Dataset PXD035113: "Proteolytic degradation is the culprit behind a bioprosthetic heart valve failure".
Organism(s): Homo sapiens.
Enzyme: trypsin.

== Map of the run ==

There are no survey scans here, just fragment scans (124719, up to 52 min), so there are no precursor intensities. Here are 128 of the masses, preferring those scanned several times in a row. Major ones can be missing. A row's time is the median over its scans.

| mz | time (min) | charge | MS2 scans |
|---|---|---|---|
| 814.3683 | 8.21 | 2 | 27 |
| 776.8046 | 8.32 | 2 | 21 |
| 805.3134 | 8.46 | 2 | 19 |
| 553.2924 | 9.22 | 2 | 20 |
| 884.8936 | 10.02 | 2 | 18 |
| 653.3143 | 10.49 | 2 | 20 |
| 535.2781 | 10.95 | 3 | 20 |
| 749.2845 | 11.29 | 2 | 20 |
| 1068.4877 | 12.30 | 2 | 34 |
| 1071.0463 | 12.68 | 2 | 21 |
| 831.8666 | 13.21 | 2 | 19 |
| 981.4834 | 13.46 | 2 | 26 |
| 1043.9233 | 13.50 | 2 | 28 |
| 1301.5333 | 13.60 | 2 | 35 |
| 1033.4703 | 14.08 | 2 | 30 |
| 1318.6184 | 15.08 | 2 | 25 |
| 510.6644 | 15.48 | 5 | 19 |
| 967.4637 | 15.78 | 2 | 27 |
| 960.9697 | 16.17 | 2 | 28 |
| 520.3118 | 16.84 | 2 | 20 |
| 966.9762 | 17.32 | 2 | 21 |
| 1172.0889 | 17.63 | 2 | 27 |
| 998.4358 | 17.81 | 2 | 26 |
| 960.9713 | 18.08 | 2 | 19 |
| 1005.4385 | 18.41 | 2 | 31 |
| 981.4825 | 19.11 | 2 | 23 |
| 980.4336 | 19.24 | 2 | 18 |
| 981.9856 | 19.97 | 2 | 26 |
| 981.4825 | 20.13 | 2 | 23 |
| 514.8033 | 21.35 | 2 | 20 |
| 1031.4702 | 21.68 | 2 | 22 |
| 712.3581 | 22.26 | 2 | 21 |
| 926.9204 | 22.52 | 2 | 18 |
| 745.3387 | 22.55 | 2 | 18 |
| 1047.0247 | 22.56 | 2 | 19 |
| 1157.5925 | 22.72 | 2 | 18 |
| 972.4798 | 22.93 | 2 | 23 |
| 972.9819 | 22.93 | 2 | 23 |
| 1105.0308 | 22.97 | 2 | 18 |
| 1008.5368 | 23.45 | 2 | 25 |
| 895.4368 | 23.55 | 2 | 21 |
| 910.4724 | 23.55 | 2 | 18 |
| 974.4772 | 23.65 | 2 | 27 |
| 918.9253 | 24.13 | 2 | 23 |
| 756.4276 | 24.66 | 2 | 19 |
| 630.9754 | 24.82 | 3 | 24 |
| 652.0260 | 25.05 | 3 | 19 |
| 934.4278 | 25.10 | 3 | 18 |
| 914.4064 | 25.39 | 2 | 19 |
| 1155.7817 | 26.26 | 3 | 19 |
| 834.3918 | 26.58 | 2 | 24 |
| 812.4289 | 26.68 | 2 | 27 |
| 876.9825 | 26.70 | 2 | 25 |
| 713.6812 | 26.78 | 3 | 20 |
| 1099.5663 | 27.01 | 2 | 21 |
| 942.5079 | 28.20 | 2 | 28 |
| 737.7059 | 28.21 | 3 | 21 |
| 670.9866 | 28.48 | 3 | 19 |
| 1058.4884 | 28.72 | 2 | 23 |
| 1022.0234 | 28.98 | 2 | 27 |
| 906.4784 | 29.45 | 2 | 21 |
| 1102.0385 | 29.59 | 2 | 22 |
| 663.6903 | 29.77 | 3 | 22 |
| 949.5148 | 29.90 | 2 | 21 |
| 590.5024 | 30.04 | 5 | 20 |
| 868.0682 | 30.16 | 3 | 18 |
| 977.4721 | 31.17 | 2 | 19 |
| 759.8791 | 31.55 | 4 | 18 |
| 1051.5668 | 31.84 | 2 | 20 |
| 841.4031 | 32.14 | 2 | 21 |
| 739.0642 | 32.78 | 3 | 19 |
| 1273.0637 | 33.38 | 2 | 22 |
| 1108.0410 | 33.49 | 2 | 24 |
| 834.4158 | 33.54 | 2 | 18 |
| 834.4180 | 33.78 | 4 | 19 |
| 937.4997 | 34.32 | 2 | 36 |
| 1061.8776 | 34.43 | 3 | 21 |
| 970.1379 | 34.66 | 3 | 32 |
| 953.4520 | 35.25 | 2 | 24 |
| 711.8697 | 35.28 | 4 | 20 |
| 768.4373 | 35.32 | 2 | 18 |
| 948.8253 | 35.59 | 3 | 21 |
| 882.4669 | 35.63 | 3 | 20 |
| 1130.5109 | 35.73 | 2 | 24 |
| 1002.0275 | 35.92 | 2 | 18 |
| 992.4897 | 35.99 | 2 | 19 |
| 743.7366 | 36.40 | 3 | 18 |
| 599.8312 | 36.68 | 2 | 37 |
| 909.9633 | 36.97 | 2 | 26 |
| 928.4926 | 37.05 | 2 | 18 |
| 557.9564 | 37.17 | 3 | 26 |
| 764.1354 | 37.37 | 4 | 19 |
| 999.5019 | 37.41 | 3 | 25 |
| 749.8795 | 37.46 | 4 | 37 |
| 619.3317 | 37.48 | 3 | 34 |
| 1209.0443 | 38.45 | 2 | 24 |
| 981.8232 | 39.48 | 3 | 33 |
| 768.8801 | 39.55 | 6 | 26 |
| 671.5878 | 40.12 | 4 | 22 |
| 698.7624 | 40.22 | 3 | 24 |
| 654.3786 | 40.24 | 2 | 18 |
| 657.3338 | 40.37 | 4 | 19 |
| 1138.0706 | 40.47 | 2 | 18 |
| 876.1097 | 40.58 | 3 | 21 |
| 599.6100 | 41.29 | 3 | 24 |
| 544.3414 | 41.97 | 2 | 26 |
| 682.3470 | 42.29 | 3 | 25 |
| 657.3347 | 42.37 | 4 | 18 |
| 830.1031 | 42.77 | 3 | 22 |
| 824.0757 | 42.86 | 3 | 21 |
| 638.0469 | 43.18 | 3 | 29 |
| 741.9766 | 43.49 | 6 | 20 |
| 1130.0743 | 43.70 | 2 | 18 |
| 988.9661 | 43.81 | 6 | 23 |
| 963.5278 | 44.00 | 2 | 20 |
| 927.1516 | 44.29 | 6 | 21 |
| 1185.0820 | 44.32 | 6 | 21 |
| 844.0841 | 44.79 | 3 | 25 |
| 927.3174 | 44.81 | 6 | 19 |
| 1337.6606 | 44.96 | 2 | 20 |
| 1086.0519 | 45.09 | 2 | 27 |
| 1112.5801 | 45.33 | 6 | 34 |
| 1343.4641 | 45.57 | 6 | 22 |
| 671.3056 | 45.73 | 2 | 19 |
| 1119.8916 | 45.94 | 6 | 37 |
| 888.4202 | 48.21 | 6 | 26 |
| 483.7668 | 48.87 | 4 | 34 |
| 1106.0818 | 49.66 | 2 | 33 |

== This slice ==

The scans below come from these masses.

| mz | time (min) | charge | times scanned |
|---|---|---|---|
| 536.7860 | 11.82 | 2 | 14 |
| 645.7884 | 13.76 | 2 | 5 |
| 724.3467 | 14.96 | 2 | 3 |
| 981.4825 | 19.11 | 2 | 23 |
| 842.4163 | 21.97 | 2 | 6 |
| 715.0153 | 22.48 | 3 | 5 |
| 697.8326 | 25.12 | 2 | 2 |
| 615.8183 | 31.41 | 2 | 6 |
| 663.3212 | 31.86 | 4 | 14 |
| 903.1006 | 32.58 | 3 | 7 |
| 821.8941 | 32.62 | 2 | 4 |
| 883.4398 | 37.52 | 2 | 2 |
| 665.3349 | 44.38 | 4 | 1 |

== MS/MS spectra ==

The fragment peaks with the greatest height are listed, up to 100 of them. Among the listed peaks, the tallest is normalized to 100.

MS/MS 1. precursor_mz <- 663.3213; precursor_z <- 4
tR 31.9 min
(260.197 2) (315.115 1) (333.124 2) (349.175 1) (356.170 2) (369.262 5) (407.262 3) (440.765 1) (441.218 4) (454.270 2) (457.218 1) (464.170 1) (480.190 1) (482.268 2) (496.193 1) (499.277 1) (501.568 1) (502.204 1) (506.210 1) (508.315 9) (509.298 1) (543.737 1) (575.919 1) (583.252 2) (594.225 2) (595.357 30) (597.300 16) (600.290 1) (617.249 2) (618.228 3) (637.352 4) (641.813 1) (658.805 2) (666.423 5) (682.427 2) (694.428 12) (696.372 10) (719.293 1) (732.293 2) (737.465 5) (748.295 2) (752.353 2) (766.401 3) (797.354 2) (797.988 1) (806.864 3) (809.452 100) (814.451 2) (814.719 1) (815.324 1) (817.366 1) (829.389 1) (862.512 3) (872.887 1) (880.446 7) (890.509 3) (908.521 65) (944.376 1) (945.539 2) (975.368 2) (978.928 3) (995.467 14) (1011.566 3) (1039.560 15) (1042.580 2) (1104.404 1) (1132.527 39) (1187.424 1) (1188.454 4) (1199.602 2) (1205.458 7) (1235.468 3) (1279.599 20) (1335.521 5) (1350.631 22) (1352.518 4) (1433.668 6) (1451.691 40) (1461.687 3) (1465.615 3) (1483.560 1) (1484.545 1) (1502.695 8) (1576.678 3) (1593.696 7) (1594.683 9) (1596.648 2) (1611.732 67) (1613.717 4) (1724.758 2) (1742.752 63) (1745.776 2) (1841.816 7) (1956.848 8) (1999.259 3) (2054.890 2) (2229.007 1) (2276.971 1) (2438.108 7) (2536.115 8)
Hits:
- LVRPEVDVMC[Carbamidomethyl]TAFHDNEETFLK: 0.99
Identified fragments:
mz,ion
260.197,y2
407.262,y3
508.315,y4
637.352,y5
766.401,y6
880.446,y7
995.467,y8
1132.527,y9
1279.599,y10
1350.631,y11
1451.691,y12
1611.732,y13
1742.752,y14
1841.816,y15
1956.848,y16
978.928,y16²⁺
2438.108,y20
369.262,b3
595.357,b5
694.428,b6
809.452,b7
908.521,b8
1039.560,b9
1199.602,b10
1433.668,y12-H2O
1593.696,y13-H2O
1594.683,y13-NH3
797.354,y13-H2O²⁺
1724.758,y14-H2O
890.509,b8-H2O
641.813,b11-H2O²⁺
1011.566,a9
315.115,internal-C[Carbamidomethyl]TA-H2O
333.124,internal-C[Carbamidomethyl]TA
356.170,internal-AFH
457.218,internal-TAFH
480.190,internal-C[Carbamidomethyl]TAF

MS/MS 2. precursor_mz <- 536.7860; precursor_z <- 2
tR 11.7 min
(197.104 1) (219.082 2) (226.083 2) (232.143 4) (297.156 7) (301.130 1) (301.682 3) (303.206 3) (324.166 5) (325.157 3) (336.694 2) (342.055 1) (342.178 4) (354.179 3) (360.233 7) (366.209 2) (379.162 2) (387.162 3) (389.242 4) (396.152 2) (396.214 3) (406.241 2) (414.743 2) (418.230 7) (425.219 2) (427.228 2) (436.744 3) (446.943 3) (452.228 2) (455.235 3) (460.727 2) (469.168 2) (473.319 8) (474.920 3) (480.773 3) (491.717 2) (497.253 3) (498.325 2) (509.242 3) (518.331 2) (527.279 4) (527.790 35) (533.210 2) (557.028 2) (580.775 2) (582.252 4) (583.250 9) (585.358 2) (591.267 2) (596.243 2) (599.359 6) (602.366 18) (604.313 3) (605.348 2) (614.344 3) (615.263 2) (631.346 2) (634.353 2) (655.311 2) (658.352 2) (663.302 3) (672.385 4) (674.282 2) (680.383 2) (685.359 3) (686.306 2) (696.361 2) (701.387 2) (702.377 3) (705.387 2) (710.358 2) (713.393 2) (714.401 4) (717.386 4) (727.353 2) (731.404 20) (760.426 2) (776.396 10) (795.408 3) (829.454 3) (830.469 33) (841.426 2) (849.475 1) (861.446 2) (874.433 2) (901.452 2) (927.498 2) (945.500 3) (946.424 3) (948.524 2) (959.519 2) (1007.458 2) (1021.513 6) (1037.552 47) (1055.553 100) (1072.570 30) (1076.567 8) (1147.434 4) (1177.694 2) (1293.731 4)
Hits:
- QNVEELKGR: 0.90
Identified fragments:
mz,ion
232.143,y2
360.233,y3
473.319,y4
602.366,y5
301.682,y5²⁺
731.404,y6
366.209,y6²⁺
830.469,y7
342.178,b3
841.426,b7
713.393,y6-H2O
927.498,y8-NH3
226.083,b2-NH3
324.166,b3-H2O
325.157,b3-NH3
582.252,b5-H2O
527.790,precursor-H2O²⁺
1072.570,precursor

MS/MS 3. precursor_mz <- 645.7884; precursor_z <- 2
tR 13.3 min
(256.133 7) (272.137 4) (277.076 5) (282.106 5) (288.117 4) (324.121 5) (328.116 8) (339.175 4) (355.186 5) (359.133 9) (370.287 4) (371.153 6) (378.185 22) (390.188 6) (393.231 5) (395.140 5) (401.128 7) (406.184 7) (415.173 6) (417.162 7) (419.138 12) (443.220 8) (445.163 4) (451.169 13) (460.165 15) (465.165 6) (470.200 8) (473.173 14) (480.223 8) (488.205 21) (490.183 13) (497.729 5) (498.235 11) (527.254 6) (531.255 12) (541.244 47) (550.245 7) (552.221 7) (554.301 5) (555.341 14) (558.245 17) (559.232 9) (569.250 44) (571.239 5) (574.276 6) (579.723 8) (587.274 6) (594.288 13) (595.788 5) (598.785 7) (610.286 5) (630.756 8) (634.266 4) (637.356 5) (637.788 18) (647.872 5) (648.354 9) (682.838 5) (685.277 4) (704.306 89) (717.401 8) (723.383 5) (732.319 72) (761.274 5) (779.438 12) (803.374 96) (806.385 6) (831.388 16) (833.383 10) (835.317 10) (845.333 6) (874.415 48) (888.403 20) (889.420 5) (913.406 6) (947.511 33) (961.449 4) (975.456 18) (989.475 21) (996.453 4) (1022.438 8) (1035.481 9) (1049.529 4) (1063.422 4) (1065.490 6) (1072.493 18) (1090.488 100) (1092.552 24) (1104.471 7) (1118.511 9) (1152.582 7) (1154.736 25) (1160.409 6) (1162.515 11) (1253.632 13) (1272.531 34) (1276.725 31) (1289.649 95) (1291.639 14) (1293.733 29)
Hits:
- AEDTAVYYC[Carbamidomethyl]AK: 0.99
Identified fragments:
mz,ion
378.185,y3
541.244,y4
704.306,y5
803.374,y6
874.415,y7
975.456,y8
1090.488,y9
417.162,b4
488.205,b5
587.274,b6
913.406,b8
1072.493,y9-H2O
569.250,b6-H2O
732.319,b7-H2O
288.117,a3
395.140,internal-YC[Carbamidomethyl]A

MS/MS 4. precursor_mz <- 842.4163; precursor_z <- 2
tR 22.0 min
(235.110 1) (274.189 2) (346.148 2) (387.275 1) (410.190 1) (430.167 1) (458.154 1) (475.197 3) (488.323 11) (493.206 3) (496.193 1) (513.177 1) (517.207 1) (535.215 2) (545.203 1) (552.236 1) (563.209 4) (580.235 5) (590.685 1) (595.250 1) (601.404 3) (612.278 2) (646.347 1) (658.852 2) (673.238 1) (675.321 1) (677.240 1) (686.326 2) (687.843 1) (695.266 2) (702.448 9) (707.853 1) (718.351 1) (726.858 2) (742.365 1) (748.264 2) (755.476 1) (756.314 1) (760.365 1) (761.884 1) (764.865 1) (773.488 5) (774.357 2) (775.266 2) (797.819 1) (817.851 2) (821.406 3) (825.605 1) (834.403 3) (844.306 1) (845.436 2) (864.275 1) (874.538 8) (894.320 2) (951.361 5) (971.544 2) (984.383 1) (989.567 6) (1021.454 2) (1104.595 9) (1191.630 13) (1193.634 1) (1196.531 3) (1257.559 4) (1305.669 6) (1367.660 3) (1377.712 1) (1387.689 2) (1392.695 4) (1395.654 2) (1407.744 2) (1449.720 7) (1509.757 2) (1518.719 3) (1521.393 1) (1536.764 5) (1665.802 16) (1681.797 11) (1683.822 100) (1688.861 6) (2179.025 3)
Hits:
- FSGSNSGNTATLTISRA: 0.90
Identified fragments:
mz,ion
1104.595,y11
1191.630,y12
1305.669,y13
1392.695,y14
1449.720,y15
1536.764,y16
235.110,b2
493.206,b5
580.235,b6
687.843,y14-H2O²⁺
760.365,y16-NH3²⁺
475.197,b5-H2O
563.209,b6-NH3
552.236,a6
1683.822,precursor

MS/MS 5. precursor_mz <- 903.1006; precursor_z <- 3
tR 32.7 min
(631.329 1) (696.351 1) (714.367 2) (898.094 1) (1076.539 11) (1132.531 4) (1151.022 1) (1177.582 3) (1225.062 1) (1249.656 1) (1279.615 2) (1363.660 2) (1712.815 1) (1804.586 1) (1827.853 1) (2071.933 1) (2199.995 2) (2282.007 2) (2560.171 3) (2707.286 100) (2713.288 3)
Hits:
- [Carbamidomethyl]-LVRPEVDVMC[Carbamidomethyl]TAFHDNEETFLK: 0.30
Identified fragments:
mz,ion
1132.531,y9
1279.615,y10
2282.007,y19
1712.815,b14
1827.853,b15
2199.995,b18
1151.022,b19²⁺
2707.286,precursor

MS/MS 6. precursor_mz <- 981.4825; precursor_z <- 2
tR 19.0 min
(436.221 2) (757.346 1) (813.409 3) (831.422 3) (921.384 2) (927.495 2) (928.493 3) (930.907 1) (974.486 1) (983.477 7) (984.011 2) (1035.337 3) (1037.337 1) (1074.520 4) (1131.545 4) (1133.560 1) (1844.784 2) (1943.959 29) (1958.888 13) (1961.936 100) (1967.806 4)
Hits:
- EPQVYTLPPSRE[Carbamidomethyl]EMTK: 0.10
- EPQVYTLPPSREE[Carbamidomethyl]MTK: 0.10
- EPQVYTLPPSREEM[Carbamidomethyl]TK: 0.10
The peaks do not settle the modification site.
Identified fragments for the leading candidate:
mz,ion
1131.545,y9
831.422,b7
928.493,b8
436.221,b4-H2O
813.409,b7-H2O

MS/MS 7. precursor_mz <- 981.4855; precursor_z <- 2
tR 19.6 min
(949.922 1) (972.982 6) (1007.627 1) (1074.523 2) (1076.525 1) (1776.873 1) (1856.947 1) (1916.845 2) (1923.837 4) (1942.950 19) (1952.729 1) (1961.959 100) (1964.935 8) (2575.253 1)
Hits:
- [Carbamidomethyl]-EPQVYTLPPSREEMTK: 0.30
Identified fragments:
mz,ion
1074.523,y9
972.982,precursor-NH3²⁺
1961.959,precursor

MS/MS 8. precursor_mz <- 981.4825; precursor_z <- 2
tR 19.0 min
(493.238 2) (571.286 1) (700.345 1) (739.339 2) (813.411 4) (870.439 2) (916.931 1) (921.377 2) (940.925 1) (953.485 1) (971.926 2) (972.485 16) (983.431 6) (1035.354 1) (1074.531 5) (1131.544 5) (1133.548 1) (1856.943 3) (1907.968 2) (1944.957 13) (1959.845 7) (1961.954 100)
Hits:
- [Carbamidomethyl]-EPQVYTLPPSREEMTK: 0.25
- E[Carbamidomethyl]PQVYTLPPSREEMTK: 0.05
The peaks do not settle the modification site.
Identified fragments for the leading candidate:
mz,ion
1074.531,y9
493.238,b4-H2O
870.439,b7-H2O
972.485,precursor-H2O²⁺
1961.954,precursor

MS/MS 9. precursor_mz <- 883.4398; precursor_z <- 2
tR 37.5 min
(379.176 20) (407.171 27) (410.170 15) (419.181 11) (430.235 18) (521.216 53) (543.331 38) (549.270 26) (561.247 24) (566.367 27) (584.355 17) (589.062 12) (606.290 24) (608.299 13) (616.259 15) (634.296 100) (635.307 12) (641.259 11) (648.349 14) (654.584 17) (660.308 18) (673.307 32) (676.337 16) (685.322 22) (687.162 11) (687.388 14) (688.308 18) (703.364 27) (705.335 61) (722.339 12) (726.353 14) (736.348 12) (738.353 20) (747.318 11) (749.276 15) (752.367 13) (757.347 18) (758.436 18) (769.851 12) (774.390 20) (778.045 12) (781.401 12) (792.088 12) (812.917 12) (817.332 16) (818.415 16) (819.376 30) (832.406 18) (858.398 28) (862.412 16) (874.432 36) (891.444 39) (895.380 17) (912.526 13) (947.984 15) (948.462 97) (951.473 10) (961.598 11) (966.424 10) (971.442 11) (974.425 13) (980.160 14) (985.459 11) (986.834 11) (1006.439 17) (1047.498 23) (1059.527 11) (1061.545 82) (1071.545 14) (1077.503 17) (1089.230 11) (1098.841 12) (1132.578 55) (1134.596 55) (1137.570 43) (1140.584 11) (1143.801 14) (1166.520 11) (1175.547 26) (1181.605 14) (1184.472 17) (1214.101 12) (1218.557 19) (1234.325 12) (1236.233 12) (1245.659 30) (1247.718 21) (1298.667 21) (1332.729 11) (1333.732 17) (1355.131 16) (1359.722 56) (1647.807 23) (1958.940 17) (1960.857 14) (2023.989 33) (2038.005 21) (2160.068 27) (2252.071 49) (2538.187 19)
Hits:
- [Carbamidomethyl]-WYNLAIGSTC[Carbamidomethyl]PWLK: 0.75
Identified fragments:
mz,ion
543.331,y4
703.364,y5
891.444,y7
948.462,y8
1061.545,y9
1132.578,y10
1245.659,y11
1359.722,y12
407.171,b2
521.216,b3
634.296,b4
705.335,b5
818.415,b6
688.308,b5-NH3
858.398,b7-NH3
379.176,a2
874.432,precursor-H2O²⁺

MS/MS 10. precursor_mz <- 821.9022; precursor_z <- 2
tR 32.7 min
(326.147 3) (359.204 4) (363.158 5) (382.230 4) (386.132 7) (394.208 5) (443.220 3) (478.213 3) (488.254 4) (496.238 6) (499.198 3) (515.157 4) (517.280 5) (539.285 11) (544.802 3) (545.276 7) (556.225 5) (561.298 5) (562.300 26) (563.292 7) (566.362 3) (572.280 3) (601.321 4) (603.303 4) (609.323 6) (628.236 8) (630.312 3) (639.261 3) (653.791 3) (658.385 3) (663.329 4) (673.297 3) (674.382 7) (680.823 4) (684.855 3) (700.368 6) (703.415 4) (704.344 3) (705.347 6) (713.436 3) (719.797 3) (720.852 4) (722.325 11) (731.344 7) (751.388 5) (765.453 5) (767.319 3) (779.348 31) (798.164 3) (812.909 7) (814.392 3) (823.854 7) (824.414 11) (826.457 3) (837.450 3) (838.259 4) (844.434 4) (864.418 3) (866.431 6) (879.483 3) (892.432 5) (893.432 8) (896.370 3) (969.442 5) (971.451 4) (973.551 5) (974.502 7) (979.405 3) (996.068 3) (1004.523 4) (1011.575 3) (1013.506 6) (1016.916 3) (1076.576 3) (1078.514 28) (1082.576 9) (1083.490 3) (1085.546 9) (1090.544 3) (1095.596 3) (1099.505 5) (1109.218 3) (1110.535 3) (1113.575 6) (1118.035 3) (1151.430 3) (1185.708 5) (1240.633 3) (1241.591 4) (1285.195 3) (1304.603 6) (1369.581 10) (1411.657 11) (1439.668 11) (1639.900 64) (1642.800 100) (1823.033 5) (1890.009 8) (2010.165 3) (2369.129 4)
Hits:
- C[Carbamidomethyl]LAN[Ammonia-loss]GGIHYITLDGR: 0.40
Identified fragments:
mz,ion
561.298,y5
674.382,y6
837.450,y7
974.502,y8
601.321,y11²⁺
499.198,b5
556.225,b6
969.442,b9
1411.657,b13
443.220,y4-NH3
812.909,precursor-H2O²⁺
1642.800,precursor

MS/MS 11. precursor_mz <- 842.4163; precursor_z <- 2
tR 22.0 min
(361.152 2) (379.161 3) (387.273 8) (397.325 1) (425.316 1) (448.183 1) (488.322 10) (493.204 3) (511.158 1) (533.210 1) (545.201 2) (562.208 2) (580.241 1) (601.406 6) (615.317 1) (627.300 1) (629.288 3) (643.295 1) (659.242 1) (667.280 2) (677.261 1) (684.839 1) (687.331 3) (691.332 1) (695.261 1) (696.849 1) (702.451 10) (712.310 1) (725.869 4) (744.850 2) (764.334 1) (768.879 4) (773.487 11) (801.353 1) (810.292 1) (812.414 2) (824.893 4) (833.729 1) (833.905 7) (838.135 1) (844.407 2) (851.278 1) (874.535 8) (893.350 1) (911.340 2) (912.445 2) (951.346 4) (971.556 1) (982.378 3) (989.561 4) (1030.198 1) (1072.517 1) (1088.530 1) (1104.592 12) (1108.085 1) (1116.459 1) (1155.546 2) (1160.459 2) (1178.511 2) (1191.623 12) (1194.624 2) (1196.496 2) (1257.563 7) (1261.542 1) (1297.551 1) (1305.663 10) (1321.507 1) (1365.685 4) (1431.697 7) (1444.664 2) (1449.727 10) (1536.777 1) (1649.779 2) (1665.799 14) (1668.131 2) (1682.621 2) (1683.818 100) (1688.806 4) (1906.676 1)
Same precursor as scan 4 and at about the same time. Recurring here: that scan's b5, b6, y11, y12, y13, y15 and y16.
Hits:
- FSGSNSGNTATLTISRA: 0.80
Identified fragments:
mz,ion
1104.592,y11
1191.623,y12
1305.663,y13
696.849,y14²⁺
1449.727,y15
1536.777,y16
768.879,y16²⁺
379.161,b4
493.204,b5
580.241,b6
1431.697,y15-H2O
361.152,b4-H2O
833.905,precursor-NH3²⁺
1683.818,precursor

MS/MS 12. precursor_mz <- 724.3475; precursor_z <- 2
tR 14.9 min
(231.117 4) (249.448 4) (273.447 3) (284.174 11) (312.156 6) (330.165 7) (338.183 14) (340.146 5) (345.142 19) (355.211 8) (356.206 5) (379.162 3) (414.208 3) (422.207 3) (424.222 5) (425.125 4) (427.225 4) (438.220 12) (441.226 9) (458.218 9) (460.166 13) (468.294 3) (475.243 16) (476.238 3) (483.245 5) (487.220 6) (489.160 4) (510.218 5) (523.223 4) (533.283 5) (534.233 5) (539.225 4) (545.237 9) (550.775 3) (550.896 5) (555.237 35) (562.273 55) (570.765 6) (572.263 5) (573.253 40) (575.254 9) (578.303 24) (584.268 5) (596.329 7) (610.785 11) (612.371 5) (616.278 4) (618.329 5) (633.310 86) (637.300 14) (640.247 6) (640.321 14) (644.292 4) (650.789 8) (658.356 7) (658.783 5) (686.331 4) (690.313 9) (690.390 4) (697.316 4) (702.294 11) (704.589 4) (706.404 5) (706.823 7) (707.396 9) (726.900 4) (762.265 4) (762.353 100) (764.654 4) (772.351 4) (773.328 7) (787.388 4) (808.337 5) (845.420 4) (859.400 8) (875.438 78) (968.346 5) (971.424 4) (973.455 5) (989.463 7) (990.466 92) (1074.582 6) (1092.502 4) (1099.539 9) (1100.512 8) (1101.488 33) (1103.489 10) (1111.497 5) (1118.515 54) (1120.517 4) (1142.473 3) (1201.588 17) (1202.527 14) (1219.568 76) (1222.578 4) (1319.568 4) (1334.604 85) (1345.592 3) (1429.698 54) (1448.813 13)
Hits:
- IDTQDIEASHYR: 0.99
Identified fragments:
mz,ion
338.183,y2
475.243,y3
562.273,y4
633.310,y5
762.353,y6
875.438,y7
438.220,y7²⁺
990.466,y8
1118.515,y9
1219.568,y10
1334.604,y11
330.165,b3
458.218,b4
573.253,b5
686.331,b6
973.455,b9
637.300,b11²⁺
545.237,y4-NH3
616.278,y5-NH3
487.220,y8-NH3²⁺
1100.512,y9-H2O
1101.488,y9-NH3
1202.527,y10-NH3
312.156,b3-H2O
555.237,b5-H2O
1092.502,b10-H2O
345.142,internal-DTQ
460.166,internal-DTQD

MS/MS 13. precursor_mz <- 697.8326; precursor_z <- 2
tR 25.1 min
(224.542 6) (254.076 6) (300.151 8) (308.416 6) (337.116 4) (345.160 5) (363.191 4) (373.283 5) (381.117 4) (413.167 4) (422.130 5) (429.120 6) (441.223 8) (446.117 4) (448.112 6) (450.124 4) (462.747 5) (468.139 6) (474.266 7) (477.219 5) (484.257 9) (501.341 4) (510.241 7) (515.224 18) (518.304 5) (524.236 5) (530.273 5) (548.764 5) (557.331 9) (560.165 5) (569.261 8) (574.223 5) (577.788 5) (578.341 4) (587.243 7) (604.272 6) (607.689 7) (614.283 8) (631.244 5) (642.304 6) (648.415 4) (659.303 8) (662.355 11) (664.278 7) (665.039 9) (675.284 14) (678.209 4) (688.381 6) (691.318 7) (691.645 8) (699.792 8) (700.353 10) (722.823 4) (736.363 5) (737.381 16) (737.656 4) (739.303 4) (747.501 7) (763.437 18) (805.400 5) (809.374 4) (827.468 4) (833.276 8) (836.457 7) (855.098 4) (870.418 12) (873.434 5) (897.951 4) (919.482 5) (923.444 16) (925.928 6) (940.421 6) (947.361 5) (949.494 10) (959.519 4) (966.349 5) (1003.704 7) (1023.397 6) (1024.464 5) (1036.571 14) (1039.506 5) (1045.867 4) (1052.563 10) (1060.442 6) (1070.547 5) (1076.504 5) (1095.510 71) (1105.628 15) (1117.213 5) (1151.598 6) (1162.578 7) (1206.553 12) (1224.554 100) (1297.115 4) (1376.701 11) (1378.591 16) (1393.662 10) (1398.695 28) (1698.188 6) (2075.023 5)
Hits:
- AVEGDC[Carbamidomethyl]DFQLLK: 0.99
Identified fragments:
mz,ion
373.283,y3
501.341,y4
648.415,y5
763.437,y6
1095.510,y9
1224.554,y10
300.151,b3
1206.553,y10-H2O
604.272,y10-NH3²⁺
448.112,internal-GDC[Carbamidomethyl]D

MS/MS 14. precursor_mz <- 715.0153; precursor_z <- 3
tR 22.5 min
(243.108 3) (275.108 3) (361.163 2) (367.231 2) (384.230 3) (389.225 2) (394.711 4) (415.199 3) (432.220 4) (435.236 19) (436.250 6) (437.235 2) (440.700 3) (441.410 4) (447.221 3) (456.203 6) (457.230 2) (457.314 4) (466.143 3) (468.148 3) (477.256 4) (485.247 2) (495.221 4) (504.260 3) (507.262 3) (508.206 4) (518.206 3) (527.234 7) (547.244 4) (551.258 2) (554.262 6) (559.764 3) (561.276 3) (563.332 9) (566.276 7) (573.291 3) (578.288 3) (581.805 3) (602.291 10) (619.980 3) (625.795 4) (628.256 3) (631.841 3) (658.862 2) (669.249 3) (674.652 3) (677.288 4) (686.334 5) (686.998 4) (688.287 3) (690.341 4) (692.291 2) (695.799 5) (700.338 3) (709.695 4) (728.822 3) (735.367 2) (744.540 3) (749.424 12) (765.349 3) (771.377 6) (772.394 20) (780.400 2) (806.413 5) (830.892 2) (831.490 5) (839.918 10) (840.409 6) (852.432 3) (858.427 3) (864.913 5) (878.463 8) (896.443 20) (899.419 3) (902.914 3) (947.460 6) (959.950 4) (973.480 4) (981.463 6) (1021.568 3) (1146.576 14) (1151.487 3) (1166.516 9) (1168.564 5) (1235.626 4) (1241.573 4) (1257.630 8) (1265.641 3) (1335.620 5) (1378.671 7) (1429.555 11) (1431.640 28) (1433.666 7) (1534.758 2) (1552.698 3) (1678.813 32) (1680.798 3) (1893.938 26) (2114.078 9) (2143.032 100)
Hits:
- SYTIHYSEQGVEWKPYR: 0.99
Identified fragments:
mz,ion
435.236,y3
563.332,y4
749.424,y5
878.463,y6
581.805,y9²⁺
1378.671,y11
771.377,y12²⁺
1678.813,y13
839.918,y13²⁺
896.443,y14²⁺
602.291,b5
765.349,b6
1166.516,b10
573.291,y9-NH3²⁺
830.892,y13-H2O²⁺
447.221,b4-H2O
2143.032,precursor
415.199,internal-VEW
508.206,internal-YSEQ

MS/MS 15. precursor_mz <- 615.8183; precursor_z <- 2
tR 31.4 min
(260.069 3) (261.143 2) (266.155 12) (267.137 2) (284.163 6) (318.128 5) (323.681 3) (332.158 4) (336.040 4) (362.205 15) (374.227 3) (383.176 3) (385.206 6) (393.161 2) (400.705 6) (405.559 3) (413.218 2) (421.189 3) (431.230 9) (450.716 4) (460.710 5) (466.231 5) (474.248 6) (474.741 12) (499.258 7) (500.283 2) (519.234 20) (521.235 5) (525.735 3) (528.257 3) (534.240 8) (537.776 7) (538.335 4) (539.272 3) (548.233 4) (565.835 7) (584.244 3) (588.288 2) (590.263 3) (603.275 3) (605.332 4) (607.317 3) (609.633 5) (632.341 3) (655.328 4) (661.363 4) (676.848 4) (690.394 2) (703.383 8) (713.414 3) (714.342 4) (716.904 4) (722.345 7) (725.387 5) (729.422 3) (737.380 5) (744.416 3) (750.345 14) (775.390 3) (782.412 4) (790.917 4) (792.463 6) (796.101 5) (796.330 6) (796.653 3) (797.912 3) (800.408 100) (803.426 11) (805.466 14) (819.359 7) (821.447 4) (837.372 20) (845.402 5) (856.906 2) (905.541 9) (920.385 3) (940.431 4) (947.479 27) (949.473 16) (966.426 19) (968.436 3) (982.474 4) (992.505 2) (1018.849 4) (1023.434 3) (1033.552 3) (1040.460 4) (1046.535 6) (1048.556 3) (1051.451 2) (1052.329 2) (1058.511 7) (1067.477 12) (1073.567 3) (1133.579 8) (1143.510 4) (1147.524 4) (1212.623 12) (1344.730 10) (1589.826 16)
Hits:
- PSVFPLAPC[Carbamidomethyl]SR: 0.99
Identified fragments:
mz,ion
519.234,y4
590.263,y5
800.408,y7
400.705,y7²⁺
947.479,y8
474.248,y8²⁺
1046.535,y9
1133.579,y10
284.163,b3
431.230,b4
782.412,y7-H2O
266.155,b3-H2O
413.218,b4-H2O
607.317,precursor-NH3²⁺

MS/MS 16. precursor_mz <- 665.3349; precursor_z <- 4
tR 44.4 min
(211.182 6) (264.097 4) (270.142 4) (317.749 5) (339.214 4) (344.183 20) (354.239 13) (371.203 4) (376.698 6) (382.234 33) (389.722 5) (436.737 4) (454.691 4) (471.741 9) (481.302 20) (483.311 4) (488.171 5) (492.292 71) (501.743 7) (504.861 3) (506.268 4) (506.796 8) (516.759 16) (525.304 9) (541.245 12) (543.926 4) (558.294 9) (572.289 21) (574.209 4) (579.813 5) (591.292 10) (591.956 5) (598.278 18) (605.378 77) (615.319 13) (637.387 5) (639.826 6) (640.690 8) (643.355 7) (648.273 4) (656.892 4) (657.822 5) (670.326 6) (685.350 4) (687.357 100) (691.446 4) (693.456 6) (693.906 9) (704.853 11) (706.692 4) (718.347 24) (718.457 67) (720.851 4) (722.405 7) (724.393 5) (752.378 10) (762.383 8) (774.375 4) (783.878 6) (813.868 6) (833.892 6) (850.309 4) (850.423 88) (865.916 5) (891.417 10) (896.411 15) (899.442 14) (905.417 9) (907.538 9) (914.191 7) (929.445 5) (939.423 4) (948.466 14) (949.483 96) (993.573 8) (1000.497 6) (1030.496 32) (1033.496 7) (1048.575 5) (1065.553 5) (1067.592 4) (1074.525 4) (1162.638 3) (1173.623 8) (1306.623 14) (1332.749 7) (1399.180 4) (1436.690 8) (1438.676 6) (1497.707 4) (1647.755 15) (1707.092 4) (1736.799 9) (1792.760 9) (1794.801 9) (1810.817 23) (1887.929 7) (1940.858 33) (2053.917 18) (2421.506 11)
Hits:
- VDRPFHFMIYEETSGMLLFLGR: 0.99
Identified fragments:
mz,ion
492.292,y4
605.378,y5
718.457,y6
993.573,y9
371.203,b3
615.319,b5
752.378,b6
376.698,b6²⁺
899.442,b7
1030.496,b8
572.289,b9²⁺
1306.623,b10
718.347,b11²⁺
905.417,b15²⁺
1940.858,b16
2053.917,b17
1647.755,b13-H2O
896.411,b15-H2O²⁺

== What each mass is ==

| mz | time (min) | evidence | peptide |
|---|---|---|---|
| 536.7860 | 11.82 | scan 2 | QNVEELKGR |
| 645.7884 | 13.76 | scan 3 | AEDTAVYYC[Carbamidomethyl]AK |
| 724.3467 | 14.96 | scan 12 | IDTQDIEASHYR |
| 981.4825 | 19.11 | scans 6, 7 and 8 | [Carbamidomethyl]-EPQVYTLPPSREEMTK (only a guess) |
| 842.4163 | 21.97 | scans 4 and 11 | FSGSNSGNTATLTISRA |
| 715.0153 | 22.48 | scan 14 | SYTIHYSEQGVEWKPYR |
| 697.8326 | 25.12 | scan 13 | AVEGDC[Carbamidomethyl]DFQLLK |
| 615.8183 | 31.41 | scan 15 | PSVFPLAPC[Carbamidomethyl]SR |
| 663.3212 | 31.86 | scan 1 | LVRPEVDVMC[Carbamidomethyl]TAFHDNEETFLK |
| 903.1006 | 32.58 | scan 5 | [Carbamidomethyl]-LVRPEVDVMC[Carbamidomethyl]TAFHDNEETFLK (only a guess) |
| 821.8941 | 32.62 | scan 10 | C[Carbamidomethyl]LAN[Ammonia-loss]GGIHYITLDGR (only a guess) |
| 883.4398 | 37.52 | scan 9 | [Carbamidomethyl]-WYNLAIGSTC[Carbamidomethyl]PWLK (uncertain) |
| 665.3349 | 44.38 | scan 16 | VDRPFHFMIYEETSGMLLFLGR |